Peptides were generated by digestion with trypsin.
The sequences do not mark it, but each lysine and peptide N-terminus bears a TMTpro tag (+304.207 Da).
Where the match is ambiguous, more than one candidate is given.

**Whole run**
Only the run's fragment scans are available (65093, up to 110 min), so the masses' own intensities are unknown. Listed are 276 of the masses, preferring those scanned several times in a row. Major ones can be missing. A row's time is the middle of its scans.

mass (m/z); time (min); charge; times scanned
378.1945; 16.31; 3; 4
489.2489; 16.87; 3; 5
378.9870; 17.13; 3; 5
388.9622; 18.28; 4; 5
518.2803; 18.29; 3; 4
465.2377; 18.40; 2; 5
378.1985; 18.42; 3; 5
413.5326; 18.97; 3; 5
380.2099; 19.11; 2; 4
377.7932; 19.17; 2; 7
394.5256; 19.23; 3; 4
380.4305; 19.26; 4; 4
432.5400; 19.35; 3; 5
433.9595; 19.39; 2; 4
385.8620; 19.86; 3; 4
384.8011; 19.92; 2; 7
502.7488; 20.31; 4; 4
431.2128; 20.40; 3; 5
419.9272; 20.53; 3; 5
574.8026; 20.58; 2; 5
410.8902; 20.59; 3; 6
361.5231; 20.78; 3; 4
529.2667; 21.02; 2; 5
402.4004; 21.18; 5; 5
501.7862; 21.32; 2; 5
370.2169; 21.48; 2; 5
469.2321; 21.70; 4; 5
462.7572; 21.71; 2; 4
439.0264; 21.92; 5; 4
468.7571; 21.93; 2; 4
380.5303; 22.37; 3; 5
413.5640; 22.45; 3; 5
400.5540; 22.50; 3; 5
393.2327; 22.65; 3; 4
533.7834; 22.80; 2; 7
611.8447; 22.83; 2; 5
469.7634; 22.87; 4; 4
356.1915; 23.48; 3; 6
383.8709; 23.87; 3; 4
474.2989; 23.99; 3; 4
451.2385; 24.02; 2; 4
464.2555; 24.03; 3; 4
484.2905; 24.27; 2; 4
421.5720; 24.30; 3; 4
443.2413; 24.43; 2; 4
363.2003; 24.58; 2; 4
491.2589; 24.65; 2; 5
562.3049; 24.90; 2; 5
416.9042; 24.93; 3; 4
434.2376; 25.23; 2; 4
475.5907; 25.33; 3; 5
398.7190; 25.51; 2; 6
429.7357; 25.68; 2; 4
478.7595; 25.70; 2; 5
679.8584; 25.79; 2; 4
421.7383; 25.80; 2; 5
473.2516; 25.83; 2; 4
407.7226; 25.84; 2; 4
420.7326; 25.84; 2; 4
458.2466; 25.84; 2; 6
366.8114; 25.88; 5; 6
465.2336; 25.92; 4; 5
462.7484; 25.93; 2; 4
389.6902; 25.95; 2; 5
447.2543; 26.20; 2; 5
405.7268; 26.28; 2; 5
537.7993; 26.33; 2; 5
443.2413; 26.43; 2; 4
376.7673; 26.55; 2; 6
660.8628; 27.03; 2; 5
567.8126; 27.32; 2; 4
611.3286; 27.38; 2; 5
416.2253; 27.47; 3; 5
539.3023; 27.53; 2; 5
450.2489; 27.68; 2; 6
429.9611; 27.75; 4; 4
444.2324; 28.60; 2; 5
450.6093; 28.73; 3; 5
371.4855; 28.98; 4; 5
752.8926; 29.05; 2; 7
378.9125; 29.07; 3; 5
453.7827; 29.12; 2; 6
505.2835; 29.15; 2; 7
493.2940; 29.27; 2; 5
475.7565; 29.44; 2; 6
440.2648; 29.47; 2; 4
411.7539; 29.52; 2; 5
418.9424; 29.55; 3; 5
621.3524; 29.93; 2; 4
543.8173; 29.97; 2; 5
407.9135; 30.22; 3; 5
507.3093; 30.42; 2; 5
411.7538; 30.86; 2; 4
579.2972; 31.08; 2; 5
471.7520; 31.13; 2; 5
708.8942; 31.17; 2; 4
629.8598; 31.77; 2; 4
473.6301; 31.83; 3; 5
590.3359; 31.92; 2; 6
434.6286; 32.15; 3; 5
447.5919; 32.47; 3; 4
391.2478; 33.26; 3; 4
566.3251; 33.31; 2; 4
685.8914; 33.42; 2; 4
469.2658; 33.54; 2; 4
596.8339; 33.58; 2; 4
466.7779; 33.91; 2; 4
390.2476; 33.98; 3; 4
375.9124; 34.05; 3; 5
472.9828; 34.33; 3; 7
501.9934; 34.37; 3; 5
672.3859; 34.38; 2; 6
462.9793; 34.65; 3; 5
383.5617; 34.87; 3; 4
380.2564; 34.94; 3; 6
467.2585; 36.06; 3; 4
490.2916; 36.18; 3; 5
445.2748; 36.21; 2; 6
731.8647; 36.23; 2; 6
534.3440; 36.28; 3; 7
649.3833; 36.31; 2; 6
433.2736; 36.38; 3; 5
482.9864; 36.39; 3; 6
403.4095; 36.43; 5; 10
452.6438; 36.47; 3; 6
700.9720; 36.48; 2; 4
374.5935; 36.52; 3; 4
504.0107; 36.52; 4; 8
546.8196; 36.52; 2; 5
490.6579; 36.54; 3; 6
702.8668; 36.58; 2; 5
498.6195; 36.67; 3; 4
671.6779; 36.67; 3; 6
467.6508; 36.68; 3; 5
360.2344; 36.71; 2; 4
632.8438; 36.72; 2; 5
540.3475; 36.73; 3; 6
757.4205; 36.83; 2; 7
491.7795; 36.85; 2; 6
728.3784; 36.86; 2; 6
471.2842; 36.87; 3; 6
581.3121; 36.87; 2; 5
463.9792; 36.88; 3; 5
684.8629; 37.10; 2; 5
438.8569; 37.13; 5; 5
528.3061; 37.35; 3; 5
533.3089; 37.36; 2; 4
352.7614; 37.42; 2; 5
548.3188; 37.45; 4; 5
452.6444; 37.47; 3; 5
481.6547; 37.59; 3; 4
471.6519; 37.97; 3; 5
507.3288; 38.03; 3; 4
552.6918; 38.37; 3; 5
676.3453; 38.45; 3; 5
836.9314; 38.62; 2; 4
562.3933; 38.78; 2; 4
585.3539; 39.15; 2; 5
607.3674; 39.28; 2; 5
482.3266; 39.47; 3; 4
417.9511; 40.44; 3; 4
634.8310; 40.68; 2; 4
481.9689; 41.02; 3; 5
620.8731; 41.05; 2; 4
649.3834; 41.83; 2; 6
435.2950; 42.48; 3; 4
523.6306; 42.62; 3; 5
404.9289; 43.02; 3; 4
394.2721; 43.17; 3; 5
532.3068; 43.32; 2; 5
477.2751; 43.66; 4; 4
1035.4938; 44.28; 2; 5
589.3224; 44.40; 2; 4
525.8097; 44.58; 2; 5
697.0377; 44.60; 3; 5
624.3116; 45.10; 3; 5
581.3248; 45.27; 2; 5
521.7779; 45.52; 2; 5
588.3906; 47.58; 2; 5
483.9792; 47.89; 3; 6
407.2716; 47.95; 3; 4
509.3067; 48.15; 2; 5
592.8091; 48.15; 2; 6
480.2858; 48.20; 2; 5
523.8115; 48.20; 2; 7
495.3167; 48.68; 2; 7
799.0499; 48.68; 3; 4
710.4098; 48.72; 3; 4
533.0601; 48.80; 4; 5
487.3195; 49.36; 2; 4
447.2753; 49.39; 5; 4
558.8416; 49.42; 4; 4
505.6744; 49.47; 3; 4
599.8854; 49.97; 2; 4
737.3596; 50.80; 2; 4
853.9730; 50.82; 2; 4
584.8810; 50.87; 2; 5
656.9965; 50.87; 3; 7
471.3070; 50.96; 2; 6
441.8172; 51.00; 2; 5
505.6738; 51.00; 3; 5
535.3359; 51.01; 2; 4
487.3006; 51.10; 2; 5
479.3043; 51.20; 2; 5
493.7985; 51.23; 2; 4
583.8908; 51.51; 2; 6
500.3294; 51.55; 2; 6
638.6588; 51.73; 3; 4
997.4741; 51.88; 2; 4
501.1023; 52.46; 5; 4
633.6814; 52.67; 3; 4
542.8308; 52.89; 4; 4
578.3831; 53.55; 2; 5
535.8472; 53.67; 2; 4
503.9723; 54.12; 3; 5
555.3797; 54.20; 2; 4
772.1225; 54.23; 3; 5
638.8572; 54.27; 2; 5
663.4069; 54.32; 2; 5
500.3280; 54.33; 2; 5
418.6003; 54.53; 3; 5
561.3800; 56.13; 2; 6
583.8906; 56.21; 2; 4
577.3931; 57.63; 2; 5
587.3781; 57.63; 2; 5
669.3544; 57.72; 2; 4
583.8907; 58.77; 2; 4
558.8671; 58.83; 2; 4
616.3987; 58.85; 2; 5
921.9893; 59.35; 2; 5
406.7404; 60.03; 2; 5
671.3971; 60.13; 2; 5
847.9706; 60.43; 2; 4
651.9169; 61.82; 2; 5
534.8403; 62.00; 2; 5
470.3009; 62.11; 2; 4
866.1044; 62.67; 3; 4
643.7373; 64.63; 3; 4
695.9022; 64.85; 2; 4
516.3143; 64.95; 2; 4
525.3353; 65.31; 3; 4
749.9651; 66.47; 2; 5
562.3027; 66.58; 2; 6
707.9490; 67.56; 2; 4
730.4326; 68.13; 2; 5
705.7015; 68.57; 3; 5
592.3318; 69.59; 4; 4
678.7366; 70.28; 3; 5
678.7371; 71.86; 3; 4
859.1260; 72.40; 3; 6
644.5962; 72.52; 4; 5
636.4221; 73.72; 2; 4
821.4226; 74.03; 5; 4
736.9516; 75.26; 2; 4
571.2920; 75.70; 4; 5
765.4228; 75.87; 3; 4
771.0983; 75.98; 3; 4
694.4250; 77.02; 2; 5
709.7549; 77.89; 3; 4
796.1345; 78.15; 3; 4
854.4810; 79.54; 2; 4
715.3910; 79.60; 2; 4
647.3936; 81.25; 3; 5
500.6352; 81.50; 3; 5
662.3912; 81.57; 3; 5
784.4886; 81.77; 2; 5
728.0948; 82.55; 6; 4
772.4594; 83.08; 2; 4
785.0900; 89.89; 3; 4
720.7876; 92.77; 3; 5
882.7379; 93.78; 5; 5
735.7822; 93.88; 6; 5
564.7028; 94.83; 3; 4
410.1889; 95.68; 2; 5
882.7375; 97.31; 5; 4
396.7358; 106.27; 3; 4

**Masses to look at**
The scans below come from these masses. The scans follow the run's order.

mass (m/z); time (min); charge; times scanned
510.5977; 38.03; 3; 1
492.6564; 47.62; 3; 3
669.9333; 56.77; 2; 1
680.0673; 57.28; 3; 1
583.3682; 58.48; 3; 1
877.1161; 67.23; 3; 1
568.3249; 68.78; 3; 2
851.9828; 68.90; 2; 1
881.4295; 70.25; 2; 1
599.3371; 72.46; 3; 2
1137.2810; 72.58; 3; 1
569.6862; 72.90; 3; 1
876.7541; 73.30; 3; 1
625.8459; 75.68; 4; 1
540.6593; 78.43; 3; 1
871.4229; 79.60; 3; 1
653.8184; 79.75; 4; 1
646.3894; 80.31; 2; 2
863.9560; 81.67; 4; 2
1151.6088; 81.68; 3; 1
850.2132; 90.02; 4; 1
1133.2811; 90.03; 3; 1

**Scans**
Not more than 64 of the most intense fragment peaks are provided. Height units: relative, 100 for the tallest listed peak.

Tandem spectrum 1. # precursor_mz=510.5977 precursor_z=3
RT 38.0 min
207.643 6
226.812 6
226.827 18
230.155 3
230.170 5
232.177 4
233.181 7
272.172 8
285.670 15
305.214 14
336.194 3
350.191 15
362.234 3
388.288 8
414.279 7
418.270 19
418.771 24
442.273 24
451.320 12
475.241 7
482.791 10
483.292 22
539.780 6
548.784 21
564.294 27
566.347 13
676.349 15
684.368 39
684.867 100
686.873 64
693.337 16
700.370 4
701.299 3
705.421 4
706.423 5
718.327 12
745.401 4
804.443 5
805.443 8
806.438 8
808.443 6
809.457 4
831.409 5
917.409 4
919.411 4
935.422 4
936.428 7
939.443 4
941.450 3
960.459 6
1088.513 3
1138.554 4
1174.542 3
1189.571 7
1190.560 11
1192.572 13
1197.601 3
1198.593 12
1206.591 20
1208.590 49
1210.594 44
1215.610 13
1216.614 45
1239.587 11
What it could be:
- HQEINEWNR, probability 90%
Identified fragments: 285.670 [b2 2+], 305.214 [intact tag], 350.191 [b3 2+], 414.279 [a1], 442.273 [b1], 475.241 [y3], 701.299 [y5-NH3], 718.327 [y5], 831.409 [y6], 960.459 [y7], 1088.513 [y8]

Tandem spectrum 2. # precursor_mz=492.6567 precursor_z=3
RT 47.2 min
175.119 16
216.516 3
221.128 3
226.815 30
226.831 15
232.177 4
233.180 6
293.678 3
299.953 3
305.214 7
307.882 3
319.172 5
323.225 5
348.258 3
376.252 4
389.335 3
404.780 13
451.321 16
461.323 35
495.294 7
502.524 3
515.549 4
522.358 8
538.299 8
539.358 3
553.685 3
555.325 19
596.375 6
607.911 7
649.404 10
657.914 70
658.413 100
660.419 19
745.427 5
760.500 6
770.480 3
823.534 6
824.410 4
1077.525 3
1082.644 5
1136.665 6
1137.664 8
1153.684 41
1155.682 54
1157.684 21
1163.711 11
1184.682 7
What it could be:
- AKLPPVSR, probability 95%
Identified fragments: 175.119 [y1], 221.128 [y4-NH3 2+], 305.214 [intact tag], 348.258 [a1], 376.252 [b1], 404.780 [b2 2+], 461.323 [b3 2+], 538.299 [y5-NH3], 555.325 [y5], 607.911 [b6 2+]

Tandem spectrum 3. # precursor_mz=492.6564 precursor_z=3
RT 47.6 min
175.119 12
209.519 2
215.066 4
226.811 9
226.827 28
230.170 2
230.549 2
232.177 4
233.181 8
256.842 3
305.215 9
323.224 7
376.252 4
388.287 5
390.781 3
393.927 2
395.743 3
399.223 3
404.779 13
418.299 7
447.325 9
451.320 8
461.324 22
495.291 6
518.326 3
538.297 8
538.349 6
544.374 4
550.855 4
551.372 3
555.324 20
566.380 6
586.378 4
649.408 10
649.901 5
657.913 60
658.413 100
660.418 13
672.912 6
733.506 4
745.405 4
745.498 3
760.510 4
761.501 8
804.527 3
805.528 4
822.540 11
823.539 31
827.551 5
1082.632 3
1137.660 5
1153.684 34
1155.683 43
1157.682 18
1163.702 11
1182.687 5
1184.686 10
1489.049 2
Same precursor as scan 2 and at about the same time. Shared peaks include that scan's b1, b2 2+, b3 2+, y1 and y5.
What it could be:
- AKLPPVSR, probability 85%
Identified fragments: 175.119 [y1], 305.215 [intact tag], 376.252 [b1], 404.779 [b2 2+], 461.324 [b3 2+], 538.297 [y5-NH3], 550.855 [y7 2+], 555.324 [y5]

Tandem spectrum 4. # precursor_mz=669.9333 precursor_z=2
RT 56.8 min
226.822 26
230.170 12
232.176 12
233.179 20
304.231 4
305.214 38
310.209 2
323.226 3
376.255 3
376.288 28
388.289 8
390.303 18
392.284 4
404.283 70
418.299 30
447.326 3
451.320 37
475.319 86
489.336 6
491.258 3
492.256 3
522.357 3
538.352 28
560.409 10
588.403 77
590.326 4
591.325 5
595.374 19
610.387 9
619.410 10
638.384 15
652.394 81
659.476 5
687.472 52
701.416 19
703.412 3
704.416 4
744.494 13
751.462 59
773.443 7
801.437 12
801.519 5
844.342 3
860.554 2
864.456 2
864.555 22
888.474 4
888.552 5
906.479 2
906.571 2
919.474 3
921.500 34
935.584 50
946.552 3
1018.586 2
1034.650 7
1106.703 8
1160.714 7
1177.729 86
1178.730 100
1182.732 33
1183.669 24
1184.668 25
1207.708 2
What it could be: unassigned

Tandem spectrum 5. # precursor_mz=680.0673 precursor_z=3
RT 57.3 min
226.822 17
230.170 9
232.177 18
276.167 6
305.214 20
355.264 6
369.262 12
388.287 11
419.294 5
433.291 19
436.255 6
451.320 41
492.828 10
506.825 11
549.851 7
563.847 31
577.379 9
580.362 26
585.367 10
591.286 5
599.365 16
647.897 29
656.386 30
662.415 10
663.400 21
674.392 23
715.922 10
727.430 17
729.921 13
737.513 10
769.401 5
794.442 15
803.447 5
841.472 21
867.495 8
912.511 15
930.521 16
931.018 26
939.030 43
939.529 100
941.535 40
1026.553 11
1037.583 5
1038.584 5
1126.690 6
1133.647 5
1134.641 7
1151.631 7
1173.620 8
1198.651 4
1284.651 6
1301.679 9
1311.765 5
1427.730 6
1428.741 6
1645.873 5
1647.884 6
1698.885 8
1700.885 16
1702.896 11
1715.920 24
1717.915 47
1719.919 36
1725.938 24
What it could be:
- KQFNANFEK, probability 99%
Identified fragments: 305.214 [intact tag], 369.262 [b1 2+], 433.291 [b2 2+], 451.320 [y1], 506.825 [b3 2+], 563.847 [b4 2+], 580.362 [y2], 599.365 [b5 2+], 656.386 [b6 2+], 674.392 [precursor-NH3 3+], 727.430 [y3], 729.921 [b7 2+], 737.513 [b1], 794.442 [b8 2+], 841.472 [y4], 912.511 [y5], 1026.553 [y6], 1126.690 [b4], 1173.620 [y7], 1284.651 [y8-NH3], 1301.679 [y8], 1311.765 [b6]

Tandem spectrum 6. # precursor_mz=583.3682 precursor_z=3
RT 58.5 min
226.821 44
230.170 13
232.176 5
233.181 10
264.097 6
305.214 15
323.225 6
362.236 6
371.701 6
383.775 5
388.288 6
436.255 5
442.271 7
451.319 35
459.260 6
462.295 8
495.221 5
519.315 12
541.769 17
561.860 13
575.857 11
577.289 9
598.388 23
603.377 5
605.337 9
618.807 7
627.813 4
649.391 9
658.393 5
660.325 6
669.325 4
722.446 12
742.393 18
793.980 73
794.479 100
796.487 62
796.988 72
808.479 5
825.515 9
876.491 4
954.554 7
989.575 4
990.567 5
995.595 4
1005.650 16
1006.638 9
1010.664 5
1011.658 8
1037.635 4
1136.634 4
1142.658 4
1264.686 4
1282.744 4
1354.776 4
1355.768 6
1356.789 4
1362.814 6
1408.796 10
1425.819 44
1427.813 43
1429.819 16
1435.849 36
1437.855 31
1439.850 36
What it could be:
- GKENLFK, probability 90%
Identified fragments: 305.214 [intact tag], 362.236 [b1], 451.319 [y1], 462.295 [b3 2+], 519.315 [b4 2+], 575.857 [b5 2+], 598.388 [y2], 649.391 [b6 2+], 825.515 [y4], 954.554 [y5]

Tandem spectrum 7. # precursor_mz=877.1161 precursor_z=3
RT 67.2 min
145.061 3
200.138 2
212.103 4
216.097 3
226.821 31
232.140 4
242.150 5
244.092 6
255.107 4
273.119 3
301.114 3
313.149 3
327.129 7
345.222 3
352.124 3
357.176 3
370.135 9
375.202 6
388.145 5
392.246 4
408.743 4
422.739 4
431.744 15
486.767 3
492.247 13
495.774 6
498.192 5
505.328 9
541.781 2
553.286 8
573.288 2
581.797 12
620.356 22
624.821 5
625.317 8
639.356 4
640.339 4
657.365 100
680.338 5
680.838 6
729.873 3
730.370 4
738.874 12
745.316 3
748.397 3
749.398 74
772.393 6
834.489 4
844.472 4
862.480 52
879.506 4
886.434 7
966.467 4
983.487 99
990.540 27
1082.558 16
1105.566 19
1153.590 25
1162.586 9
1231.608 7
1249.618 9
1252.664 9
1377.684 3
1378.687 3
What it could be:
- SLDELQDGSQVAVPNDPTNLGR, probability 99%
Identified fragments: 145.061 [internal GS], 212.103 [internal PN], 216.097 [internal SQ], 232.140 [y2], 242.150 [internal LQ], 244.092 [internal QD], 255.107 [internal GSQ-H2O], 273.119 [internal GSQ], 301.114 [internal QDG], 313.149 [internal PTN], 327.129 [internal PND], 345.222 [y3], 357.176 [internal LQD], 388.145 [internal QDGS], 392.246 [b1], 492.247 [y9 2+], 505.328 [b2], 541.781 [y10 2+], 620.356 [b3], 639.356 [y6-H2O], 640.339 [y6-NH3], 657.365 [y6], 749.398 [b4], 772.393 [y7], 834.489 [a5], 844.472 [b5-H2O], 862.480 [b5], 886.434 [y8], 966.467 [y9-NH3], 983.487 [y9], 990.540 [b6], 1082.558 [y10], 1105.566 [b7], 1153.590 [y11], 1162.586 [b8], 1231.608 [b9-H2O], 1249.618 [b9], 1252.664 [y12], 1377.684 [b10], 1378.687 [b10 M+1]

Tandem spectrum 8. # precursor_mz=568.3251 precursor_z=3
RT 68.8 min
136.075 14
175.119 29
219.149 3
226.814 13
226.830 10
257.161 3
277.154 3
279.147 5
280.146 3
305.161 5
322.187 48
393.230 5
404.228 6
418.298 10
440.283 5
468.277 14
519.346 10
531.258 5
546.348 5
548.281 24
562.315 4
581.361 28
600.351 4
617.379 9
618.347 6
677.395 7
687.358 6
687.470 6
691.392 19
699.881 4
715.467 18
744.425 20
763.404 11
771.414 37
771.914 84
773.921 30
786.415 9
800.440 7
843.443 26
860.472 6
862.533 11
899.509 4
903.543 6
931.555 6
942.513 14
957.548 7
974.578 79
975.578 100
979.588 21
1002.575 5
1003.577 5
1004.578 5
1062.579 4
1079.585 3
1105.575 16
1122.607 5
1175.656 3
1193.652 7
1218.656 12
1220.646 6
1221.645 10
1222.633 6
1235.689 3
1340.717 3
What it could be:
- YLYVGVRPEFR, probability 99%
Identified fragments: 136.075 [imm. Y], 175.119 [y1], 305.161 [y2-NH3], 322.187 [y2], 440.283 [a1], 468.277 [b1], 531.258 [y4-NH3], 548.281 [y4], 562.315 [precursor-H2O 3+], 581.361 [b2], 618.347 [y10 2+], 687.358 [y5-NH3], 691.392 [b9 2+], 744.425 [b3], 843.443 [y7-NH3], 860.472 [y7], 942.513 [y8-NH3], 1105.575 [y9-NH3], 1122.607 [y9], 1218.656 [y10-NH3], 1235.689 [y10]

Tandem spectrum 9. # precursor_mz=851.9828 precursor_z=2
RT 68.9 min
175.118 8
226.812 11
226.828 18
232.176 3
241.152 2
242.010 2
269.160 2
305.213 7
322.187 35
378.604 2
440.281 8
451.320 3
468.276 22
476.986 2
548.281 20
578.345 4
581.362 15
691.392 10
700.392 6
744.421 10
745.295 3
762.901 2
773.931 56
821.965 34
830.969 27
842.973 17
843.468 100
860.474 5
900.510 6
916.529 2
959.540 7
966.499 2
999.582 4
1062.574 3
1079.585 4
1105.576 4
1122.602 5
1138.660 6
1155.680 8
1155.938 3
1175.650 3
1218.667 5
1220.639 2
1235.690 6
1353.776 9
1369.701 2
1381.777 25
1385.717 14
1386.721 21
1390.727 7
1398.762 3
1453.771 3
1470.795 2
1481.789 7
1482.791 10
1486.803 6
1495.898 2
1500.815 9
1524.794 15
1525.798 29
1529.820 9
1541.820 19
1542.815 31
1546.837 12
Same neutral mass as scan 8, in a different charge state and at about the same time. Recurring here: scan 8's b3, b9 2+, y1, y2, y4, y7, y9 and y10.
What it could be:
- YLYVGVRPEFR, probability 99%
Identified fragments: 175.118 [y1], 305.213 [intact tag], 322.187 [y2], 440.281 [a1], 468.276 [b1], 548.281 [y4], 578.345 [b7 2+], 581.362 [b2], 691.392 [b9 2+], 744.421 [b3], 842.973 [precursor-H2O 2+], 843.468 [precursor-NH3 2+], 860.474 [y7], 900.510 [b5], 959.540 [y8], 999.582 [b6], 1105.576 [y9-NH3], 1122.602 [y9], 1138.660 [b7-NH3], 1155.680 [b7], 1218.667 [y10-NH3], 1235.690 [y10], 1353.776 [a9], 1381.777 [b9]

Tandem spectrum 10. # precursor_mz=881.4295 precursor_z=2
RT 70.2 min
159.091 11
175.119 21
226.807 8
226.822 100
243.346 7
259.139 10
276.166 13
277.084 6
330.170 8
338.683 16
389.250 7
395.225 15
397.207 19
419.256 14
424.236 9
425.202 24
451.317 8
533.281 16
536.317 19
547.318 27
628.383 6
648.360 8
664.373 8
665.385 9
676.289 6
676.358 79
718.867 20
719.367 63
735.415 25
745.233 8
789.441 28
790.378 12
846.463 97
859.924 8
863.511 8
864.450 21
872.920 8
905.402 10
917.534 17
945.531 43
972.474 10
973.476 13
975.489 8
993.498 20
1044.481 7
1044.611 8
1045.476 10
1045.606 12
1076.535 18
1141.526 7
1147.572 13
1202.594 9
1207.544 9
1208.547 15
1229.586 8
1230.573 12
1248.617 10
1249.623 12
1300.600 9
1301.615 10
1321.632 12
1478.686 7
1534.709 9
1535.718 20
What it could be: none found
Part of the spectrum fits: NQEIGVVGGGDTAM[+15.9949]EEAQFLTR (3+), giving 175.119 [y1], 276.166 [y2], 389.250 [y3], 536.317 [y4], 547.318 [b2], 664.373 [y5], 676.358 [b3], 735.415 [y6], 789.441 [b4], 846.463 [b5], 945.531 [b6], 993.498 [y8]

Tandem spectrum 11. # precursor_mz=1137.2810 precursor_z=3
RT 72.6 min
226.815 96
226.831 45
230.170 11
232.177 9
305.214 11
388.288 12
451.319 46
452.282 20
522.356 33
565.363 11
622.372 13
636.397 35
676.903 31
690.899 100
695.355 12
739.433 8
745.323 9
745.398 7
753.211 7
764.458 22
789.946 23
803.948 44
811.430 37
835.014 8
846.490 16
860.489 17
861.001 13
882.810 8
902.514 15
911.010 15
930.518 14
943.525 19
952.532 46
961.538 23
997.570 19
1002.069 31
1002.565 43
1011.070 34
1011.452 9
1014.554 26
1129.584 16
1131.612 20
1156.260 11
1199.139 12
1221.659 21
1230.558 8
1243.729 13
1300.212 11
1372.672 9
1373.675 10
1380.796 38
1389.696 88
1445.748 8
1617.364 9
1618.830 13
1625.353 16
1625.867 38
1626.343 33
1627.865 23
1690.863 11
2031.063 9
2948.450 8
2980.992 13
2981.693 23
What it could be:
- FIMDKHPEITTVPYDSYQNAK, probability 99%
Identified fragments: 305.214 [intact tag], 451.319 [y1], 452.282 [b1], 522.356 [y2], 565.363 [b2], 622.372 [b5 2+], 636.397 [y3], 690.899 [b6 2+], 695.355 [y9 2+], 739.433 [b7 2+], 764.458 [y4], 803.948 [b8 2+], 811.430 [b4], 860.489 [b9 2+], 911.010 [b10 2+], 952.532 [b11-H2O 2+], 961.538 [b11 2+], 1002.069 [b12-H2O 2+], 1002.565 [b12-NH3 2+], 1011.070 [b12 2+], 1014.554 [y6], 1129.584 [y7], 1131.612 [precursor-NH3 3+], 1243.729 [b5], 1300.212 [y17 2+], 1372.672 [y9-NH3], 1373.675 [y9-NH3 M+1], 1380.796 [b6], 1389.696 [y9], 1690.863 [y12]

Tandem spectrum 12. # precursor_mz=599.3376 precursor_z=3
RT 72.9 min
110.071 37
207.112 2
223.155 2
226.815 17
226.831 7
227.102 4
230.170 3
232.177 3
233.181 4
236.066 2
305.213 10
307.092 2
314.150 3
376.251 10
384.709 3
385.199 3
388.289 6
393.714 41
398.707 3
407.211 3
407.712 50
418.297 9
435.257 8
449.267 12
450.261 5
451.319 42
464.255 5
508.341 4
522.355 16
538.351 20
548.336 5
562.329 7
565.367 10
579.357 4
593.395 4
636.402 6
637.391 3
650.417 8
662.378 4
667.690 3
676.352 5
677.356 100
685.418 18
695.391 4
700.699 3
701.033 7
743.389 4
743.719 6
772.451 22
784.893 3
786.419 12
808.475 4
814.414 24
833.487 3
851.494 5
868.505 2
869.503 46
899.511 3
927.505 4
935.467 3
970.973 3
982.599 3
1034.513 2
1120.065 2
What it could be:
- AWDHLPSFSK, probability 99%
Identified fragments: 110.071 [imm. H], 305.213 [intact tag], 376.251 [b1], 398.707 [b4-H2O 2+], 407.712 [b4 2+], 435.257 [y5 2+], 451.319 [y1], 464.255 [b5 2+], 538.351 [y2], 562.329 [b2], 677.356 [b3], 685.418 [y3], 772.451 [y4], 786.419 [a4], 814.414 [b4], 851.494 [y5-H2O], 869.503 [y5], 899.511 [a5], 927.505 [b5]

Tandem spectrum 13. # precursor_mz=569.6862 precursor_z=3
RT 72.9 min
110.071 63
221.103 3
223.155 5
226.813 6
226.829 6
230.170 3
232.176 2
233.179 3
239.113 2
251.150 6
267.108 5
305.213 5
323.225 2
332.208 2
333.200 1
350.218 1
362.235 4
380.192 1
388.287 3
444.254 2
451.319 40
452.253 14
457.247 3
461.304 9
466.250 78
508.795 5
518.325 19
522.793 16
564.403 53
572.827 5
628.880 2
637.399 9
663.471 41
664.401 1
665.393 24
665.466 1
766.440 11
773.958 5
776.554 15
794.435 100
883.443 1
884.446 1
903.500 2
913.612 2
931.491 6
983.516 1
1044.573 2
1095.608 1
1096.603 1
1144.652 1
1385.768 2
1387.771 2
What it could be:
- GVGFEHLVLK, probability 99%
Identified fragments: 110.071 [imm. H], 223.155 [internal HL-CO], 239.113 [internal EH-CO], 251.150 [internal HL], 267.108 [internal EH], 305.213 [intact tag], 350.218 [internal HLV], 362.235 [b1], 380.192 [internal EHL], 451.319 [y1], 457.247 [b6-H2O 2+], 461.304 [b2], 466.250 [b6 2+], 518.325 [b3], 522.793 [b7 2+], 564.403 [y2], 637.399 [a4], 663.471 [y3], 664.401 [y9-H2O 2+], 665.393 [b4], 766.440 [a5], 776.554 [y4], 794.435 [b5], 903.500 [a6], 913.612 [y5], 931.491 [b6], 1044.573 [b7]

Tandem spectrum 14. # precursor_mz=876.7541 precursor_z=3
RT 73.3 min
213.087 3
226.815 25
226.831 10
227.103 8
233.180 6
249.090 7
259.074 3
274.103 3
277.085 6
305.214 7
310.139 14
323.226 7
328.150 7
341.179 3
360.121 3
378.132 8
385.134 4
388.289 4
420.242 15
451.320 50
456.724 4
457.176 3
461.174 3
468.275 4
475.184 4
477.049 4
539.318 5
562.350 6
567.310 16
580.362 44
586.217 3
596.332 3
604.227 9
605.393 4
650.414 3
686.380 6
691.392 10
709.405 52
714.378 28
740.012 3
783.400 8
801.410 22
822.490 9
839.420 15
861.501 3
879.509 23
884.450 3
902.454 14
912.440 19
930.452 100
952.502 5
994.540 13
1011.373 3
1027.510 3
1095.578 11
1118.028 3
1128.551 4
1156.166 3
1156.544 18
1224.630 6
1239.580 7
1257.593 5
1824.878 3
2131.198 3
What it could be:
- DFFSEPETM[+15.9949]ETDGLEEK, probability 99%
Identified fragments: 227.103 [internal EP], 249.090 [internal TM[+15.9949]], 259.074 [internal M[+15.9949]E-H2O], 274.103 [internal TDG], 277.085 [internal M[+15.9949]E], 305.214 [intact tag], 310.139 [internal PET-H2O], 328.150 [internal PET], 360.121 [internal ETM[+15.9949]-H2O], 378.132 [internal ETM[+15.9949]], 420.242 [b1], 451.320 [y1], 475.184 [internal PETM[+15.9949]], 539.318 [a2], 562.350 [y2-H2O], 567.310 [b2], 580.362 [y2], 604.227 [internal PETM[+15.9949]E], 686.380 [a3], 691.392 [y3-H2O], 709.405 [y3], 714.378 [b3], 783.400 [b4-H2O], 801.410 [b4], 822.490 [y4], 861.501 [y5-H2O], 879.509 [y5], 902.454 [a5], 912.440 [b5-H2O], 930.452 [b5], 994.540 [y6], 1027.510 [b6], 1095.578 [y7], 1128.551 [a7], 1156.544 [b7], 1224.630 [y8], 1239.580 [b8-H2O], 1257.593 [b8]

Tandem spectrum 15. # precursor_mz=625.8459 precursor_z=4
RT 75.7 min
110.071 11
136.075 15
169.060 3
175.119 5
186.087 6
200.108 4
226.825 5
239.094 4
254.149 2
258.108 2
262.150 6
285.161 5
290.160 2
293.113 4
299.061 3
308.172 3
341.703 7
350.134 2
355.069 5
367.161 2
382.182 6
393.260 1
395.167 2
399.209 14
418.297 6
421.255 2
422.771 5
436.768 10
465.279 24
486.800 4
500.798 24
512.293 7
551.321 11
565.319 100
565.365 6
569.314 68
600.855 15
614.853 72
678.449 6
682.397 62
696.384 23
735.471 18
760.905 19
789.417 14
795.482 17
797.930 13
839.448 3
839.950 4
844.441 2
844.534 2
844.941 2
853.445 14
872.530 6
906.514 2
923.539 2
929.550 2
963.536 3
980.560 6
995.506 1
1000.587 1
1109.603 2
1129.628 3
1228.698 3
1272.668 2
What it could be:
- LFLGHGAEVYEGQIIGIHSR, probability 99%
Identified fragments: 110.071 [imm. H], 136.075 [imm. Y], 175.119 [y1], 186.087 [internal GQ], 200.108 [y3 2+], 258.108 [internal GAE], 262.150 [y2], 285.161 [y5 2+], 293.113 [internal YE], 308.172 [internal LGH], 341.703 [y6 2+], 350.134 [internal YEG], 382.182 [y3-NH3], 395.167 [internal HGAE], 399.209 [y3], 418.297 [b1], 421.255 [internal IGIH], 436.768 [b5 2+], 465.279 [b6 2+], 500.798 [b7 2+], 512.293 [y4], 565.319 [b8 2+], 565.365 [b2], 569.314 [y5], 614.853 [b9 2+], 678.449 [b3], 682.397 [y6], 696.384 [b10 2+], 735.471 [b4], 760.905 [b11 2+], 789.417 [b12 2+], 795.482 [y7], 844.441 [b13-H2O 2+], 844.534 [a5], 844.941 [b13-H2O 2+ M+1], 853.445 [b13 2+], 872.530 [b5], 906.514 [y8-NH3], 923.539 [y8], 929.550 [b6], 963.536 [y9-NH3], 980.560 [y9], 1000.587 [b7], 1109.603 [y10], 1129.628 [b8], 1228.698 [b9], 1272.668 [y11]

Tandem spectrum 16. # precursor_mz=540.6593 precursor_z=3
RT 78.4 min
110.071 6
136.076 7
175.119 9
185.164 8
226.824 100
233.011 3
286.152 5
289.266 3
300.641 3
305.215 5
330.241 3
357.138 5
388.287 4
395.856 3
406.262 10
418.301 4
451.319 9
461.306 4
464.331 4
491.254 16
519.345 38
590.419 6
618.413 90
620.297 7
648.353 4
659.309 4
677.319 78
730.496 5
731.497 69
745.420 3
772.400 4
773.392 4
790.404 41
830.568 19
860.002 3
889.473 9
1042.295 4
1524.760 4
What it could be:
- TLVLVIGESTQR, probability 99%
Identified fragments: 175.119 [y1], 286.152 [y2-NH3], 305.215 [intact tag], 406.262 [b1], 491.254 [y4], 519.345 [b2], 590.419 [a3], 618.413 [b3], 620.297 [y5], 659.309 [y6-H2O], 677.319 [y6], 731.497 [b4], 772.400 [y7-H2O], 790.404 [y7], 830.568 [b5], 889.473 [y8]

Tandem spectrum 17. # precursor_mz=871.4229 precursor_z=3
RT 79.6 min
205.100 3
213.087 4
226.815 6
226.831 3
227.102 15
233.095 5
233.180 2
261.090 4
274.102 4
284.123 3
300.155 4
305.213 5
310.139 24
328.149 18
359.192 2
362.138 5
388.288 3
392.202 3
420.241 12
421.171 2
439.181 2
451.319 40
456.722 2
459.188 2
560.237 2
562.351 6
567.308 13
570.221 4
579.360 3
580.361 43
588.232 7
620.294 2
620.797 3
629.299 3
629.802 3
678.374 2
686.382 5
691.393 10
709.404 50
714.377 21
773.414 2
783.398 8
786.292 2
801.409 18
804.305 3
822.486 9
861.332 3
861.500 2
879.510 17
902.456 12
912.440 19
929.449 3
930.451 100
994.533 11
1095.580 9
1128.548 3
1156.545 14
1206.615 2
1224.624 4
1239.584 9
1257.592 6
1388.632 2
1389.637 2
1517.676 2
Compared with scan 14, the neutral mass is about 15.99 Da lighter. Shared peaks include scan 14's y1, y2, y3, y4, y5, y6, y7 and y8.
What it could be:
- DFFSEPETMETDGLEEK, probability 99%
Identified fragments: 205.100 [internal TM-CO], 227.102 [internal EP], 233.095 [internal TM], 261.090 [internal ME], 274.102 [internal TDG], 300.155 [internal GLE], 305.213 [intact tag], 310.139 [internal PET-H2O], 328.149 [internal PET], 362.138 [internal ETM], 420.241 [b1], 451.319 [y1], 459.188 [internal PETM], 562.351 [y2-H2O], 567.308 [b2], 580.361 [y2], 588.232 [internal PETME], 686.382 [a3], 691.393 [y3-H2O], 709.404 [y3], 714.377 [b3], 773.414 [a4], 783.398 [b4-H2O], 801.409 [b4], 822.486 [y4], 861.500 [y5-H2O], 879.510 [y5], 902.456 [a5], 912.440 [b5-H2O], 930.451 [b5], 994.533 [y6], 1095.580 [y7], 1128.548 [a7], 1156.545 [b7], 1206.615 [y8-H2O], 1224.624 [y8], 1239.584 [b8-H2O], 1257.592 [b8], 1388.632 [b9], 1389.637 [b9 M+1], 1517.676 [b10]

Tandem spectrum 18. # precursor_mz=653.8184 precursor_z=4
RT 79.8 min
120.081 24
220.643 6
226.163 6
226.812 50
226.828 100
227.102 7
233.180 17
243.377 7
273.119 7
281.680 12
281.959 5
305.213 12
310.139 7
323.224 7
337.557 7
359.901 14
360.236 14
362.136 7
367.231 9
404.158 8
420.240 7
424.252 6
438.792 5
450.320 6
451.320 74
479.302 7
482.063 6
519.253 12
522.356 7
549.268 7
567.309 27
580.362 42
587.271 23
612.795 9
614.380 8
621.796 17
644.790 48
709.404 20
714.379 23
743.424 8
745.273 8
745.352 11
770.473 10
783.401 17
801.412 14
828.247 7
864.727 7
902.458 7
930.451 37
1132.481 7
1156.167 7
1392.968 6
The same neutral mass as scan 17, in a different charge state and at about the same time. Recurring here: that scan's b1, b2, b3, b4, b5, y1, y2 and y3.
What it could be:
- DFFSEPETMETDGLEEK, probability 99%
Identified fragments: 120.081 [imm. F], 226.163 [y1 2+], 281.680 [y2-H2O 2+], 305.213 [intact tag], 362.136 [internal ETM], 420.240 [b1], 451.320 [y1], 567.309 [b2], 580.362 [y2], 709.404 [y3], 714.379 [b3], 783.401 [b4-H2O], 801.412 [b4], 902.458 [a5], 930.451 [b5]

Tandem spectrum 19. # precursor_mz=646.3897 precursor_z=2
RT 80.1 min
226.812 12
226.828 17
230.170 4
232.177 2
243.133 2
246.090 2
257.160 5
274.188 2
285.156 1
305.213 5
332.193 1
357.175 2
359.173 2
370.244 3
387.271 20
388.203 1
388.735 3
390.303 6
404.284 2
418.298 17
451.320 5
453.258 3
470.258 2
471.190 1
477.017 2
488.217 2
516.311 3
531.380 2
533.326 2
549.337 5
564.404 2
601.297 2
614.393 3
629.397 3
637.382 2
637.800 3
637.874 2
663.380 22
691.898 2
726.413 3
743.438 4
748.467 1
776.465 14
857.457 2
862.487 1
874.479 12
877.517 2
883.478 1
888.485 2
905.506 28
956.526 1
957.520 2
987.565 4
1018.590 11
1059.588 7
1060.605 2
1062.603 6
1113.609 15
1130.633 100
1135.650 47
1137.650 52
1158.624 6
What it could be:
- LMNLELVR, probability 99%
Identified fragments: 257.160 [y2-NH3], 274.188 [y2], 305.213 [intact tag], 357.175 [internal NLE], 359.173 [internal MNL], 370.244 [y3-NH3], 387.271 [y3], 390.303 [a1], 418.298 [b1], 470.258 [internal NLEL], 488.217 [internal MNLE], 516.311 [y4], 549.337 [b2], 629.397 [y5], 637.382 [precursor-H2O 2+], 637.874 [precursor-NH3 2+], 663.380 [b3], 726.413 [y6-NH3], 743.438 [y6], 748.467 [a4], 776.465 [b4], 857.457 [y7-NH3], 874.479 [y7], 877.517 [a5], 888.485 [b5-NH3], 905.506 [b5], 1018.590 [b6]

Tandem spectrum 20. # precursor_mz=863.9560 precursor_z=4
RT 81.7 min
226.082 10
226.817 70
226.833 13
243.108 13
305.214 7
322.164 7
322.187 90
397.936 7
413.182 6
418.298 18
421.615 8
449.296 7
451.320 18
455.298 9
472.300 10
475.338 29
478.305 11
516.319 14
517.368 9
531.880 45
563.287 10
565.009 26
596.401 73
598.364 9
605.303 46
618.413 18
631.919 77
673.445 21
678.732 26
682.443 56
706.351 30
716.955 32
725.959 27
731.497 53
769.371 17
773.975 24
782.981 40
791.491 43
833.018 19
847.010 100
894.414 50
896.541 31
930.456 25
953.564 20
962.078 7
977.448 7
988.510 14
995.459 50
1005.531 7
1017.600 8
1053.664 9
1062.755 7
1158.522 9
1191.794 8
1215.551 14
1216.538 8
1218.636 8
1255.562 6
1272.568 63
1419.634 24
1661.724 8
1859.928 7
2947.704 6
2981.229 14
What it could be:
- KVLIEATSNQVNQFGGYTGMTPADFR, probability 99%
Identified fragments: 243.108 [internal NQ], 305.214 [intact tag], 322.187 [y2], 475.338 [b3 2+], 531.880 [b4 2+], 596.401 [b5 2+], 605.303 [y5], 631.919 [b6 2+], 682.443 [b7 2+], 706.351 [y6], 716.955 [b8-H2O 2+], 725.959 [b8 2+], 773.975 [b9-H2O 2+], 782.981 [b9 2+], 847.010 [b10 2+], 894.414 [y8], 896.541 [b11 2+], 953.564 [b12 2+], 977.448 [y9-H2O], 995.459 [y9], 1017.600 [b13 2+], 1062.755 [b4], 1158.522 [y10], 1191.794 [b5], 1215.551 [y11], 1272.568 [y12], 1419.634 [y13], 1661.724 [y15]
Another precursor seems to contribute: LVTLPPQPWEHYENMK (3+), giving 451.320 [y1], 517.368 [b2], 618.413 [b3], 731.497 [b4], 988.510 [y5], 1053.664 [b7]

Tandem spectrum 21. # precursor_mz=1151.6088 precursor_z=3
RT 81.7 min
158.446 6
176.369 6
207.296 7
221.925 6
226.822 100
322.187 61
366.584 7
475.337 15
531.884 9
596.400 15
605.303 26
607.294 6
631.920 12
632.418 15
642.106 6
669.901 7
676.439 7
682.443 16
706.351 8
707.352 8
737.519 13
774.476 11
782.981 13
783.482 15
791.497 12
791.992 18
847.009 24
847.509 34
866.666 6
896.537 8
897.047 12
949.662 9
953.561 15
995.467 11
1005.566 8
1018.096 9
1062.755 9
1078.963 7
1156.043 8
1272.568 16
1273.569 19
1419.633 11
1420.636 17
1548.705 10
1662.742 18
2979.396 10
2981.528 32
Same neutral mass as scan 20, in a different charge state and at about the same time. Shared peaks include that scan's b11 2+, b12 2+, y2, y5, y6, y9, y12 and y13.
What it could be:
- KVLIEATSNQVNQFGGYTGMTPADFR, probability 99%
Identified fragments: 322.187 [y2], 475.337 [b3 2+], 531.884 [b4 2+], 596.400 [b5 2+], 605.303 [y5], 631.920 [b6 2+], 632.418 [b6 2+ M+1], 682.443 [b7 2+], 706.351 [y6], 737.519 [b1], 782.981 [b9 2+], 783.482 [b9 2+ M+1], 847.009 [b10 2+], 847.509 [b10 2+ M+1], 896.537 [b11 2+], 949.662 [b3], 953.561 [b12 2+], 995.467 [y9], 1062.755 [b4], 1272.568 [y12], 1273.569 [y12 M+1], 1419.633 [y13], 1420.636 [y13 M+1]

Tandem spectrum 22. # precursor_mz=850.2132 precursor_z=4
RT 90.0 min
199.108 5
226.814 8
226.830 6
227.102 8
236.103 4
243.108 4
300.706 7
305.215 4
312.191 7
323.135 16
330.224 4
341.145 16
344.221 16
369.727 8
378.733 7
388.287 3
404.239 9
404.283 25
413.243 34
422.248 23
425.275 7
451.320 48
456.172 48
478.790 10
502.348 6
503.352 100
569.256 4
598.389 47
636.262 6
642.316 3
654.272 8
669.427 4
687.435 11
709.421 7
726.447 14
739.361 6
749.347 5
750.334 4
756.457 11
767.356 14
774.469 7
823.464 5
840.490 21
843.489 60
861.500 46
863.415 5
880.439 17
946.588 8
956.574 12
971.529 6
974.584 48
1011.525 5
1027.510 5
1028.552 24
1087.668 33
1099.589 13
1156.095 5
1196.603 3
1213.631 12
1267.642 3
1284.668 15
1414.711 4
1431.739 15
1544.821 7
What it could be:
- VVPSSSLIPENDPTLLFANAGMNQFK, probability 99%
Identified fragments: 199.108 [internal PT], 227.102 [internal PE], 243.108 [internal NQ], 305.215 [intact tag], 312.191 [internal PTL], 323.135 [internal PEN-H2O], 341.145 [internal PEN], 404.283 [b1], 425.275 [internal PTLL], 451.320 [y1], 456.172 [internal PEND], 503.352 [b2], 598.389 [y2], 654.272 [internal PENDPT], 669.427 [b4-H2O], 687.435 [b4], 709.421 [y3-NH3], 726.447 [y3], 756.457 [b5-H2O], 774.469 [b5], 823.464 [y4-NH3], 840.490 [y4], 843.489 [b6-H2O], 861.500 [b6], 946.588 [a7], 956.574 [b7-H2O], 971.529 [y5], 974.584 [b7], 1011.525 [y6-NH3], 1028.552 [y6], 1087.668 [b8], 1099.589 [y7], 1156.095 [y18 2+], 1196.603 [y8-NH3], 1213.631 [y8], 1267.642 [y9-NH3], 1284.668 [y9], 1414.711 [y10-NH3], 1431.739 [y10], 1544.821 [y11]

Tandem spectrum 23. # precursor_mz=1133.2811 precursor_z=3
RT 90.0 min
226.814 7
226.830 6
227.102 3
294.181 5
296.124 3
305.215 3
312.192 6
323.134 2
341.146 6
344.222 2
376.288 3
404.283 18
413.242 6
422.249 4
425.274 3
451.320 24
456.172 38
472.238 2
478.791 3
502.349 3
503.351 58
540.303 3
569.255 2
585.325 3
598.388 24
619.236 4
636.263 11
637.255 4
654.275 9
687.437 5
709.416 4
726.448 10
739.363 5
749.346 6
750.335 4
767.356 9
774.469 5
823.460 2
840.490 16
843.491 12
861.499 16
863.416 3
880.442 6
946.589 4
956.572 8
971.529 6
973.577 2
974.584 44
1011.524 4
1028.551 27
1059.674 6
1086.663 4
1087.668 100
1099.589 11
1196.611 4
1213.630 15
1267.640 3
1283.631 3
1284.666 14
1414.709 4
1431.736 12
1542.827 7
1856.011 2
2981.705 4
The same neutral mass as scan 22, in a different charge state and at about the same time. Recurring here: scan 22's y3, y4, y5, y6, y7, y8, y9 and y10.
What it could be:
- VVPSSSLIPENDPTLLFANAGMNQFK, probability 99%
Identified fragments: 227.102 [internal PE], 294.181 [internal PTL-H2O], 305.215 [intact tag], 312.192 [internal PTL], 323.134 [internal PEN-H2O], 341.146 [internal PEN], 376.288 [a1], 404.283 [b1], 425.274 [internal PTLL], 451.320 [y1], 456.172 [internal PEND], 472.238 [internal PSSSL], 503.351 [b2], 585.325 [internal PSSSLI], 598.388 [y2], 654.275 [internal PENDPT], 687.437 [b4], 709.416 [y3-NH3], 726.448 [y3], 774.469 [b5], 823.460 [y4-NH3], 840.490 [y4], 843.491 [b6-H2O], 861.499 [b6], 946.589 [a7], 956.572 [b7-H2O], 971.529 [y5], 974.584 [b7], 1011.524 [y6-NH3], 1028.551 [y6], 1059.674 [a8], 1087.668 [b8], 1099.589 [y7], 1196.611 [y8-NH3], 1213.630 [y8], 1267.640 [y9-NH3], 1284.666 [y9], 1414.709 [y10-NH3], 1431.736 [y10], 1542.827 [b12], 1856.011 [y14]

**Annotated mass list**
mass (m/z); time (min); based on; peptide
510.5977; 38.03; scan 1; HQEINEWNR
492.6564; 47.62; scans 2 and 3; AKLPPVSR
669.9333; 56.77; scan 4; no label
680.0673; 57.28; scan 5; KQFNANFEK
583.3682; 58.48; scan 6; GKENLFK
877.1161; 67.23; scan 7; SLDELQDGSQVAVPNDPTNLGR
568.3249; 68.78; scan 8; YLYVGVRPEFR
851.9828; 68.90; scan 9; YLYVGVRPEFR
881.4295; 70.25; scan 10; no label
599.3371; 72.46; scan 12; AWDHLPSFSK
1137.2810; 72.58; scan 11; FIMDKHPEITTVPYDSYQNAK
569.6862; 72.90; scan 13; GVGFEHLVLK
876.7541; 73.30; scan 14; DFFSEPETM[+15.9949]ETDGLEEK
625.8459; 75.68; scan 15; LFLGHGAEVYEGQIIGIHSR
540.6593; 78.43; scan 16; TLVLVIGESTQR
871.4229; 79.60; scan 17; DFFSEPETMETDGLEEK
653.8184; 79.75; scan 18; DFFSEPETMETDGLEEK
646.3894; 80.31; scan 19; LMNLELVR
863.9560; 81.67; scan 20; KVLIEATSNQVNQFGGYTGMTPADFR
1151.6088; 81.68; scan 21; KVLIEATSNQVNQFGGYTGMTPADFR
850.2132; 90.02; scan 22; VVPSSSLIPENDPTLLFANAGMNQFK
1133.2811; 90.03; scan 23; VVPSSSLIPENDPTLLFANAGMNQFK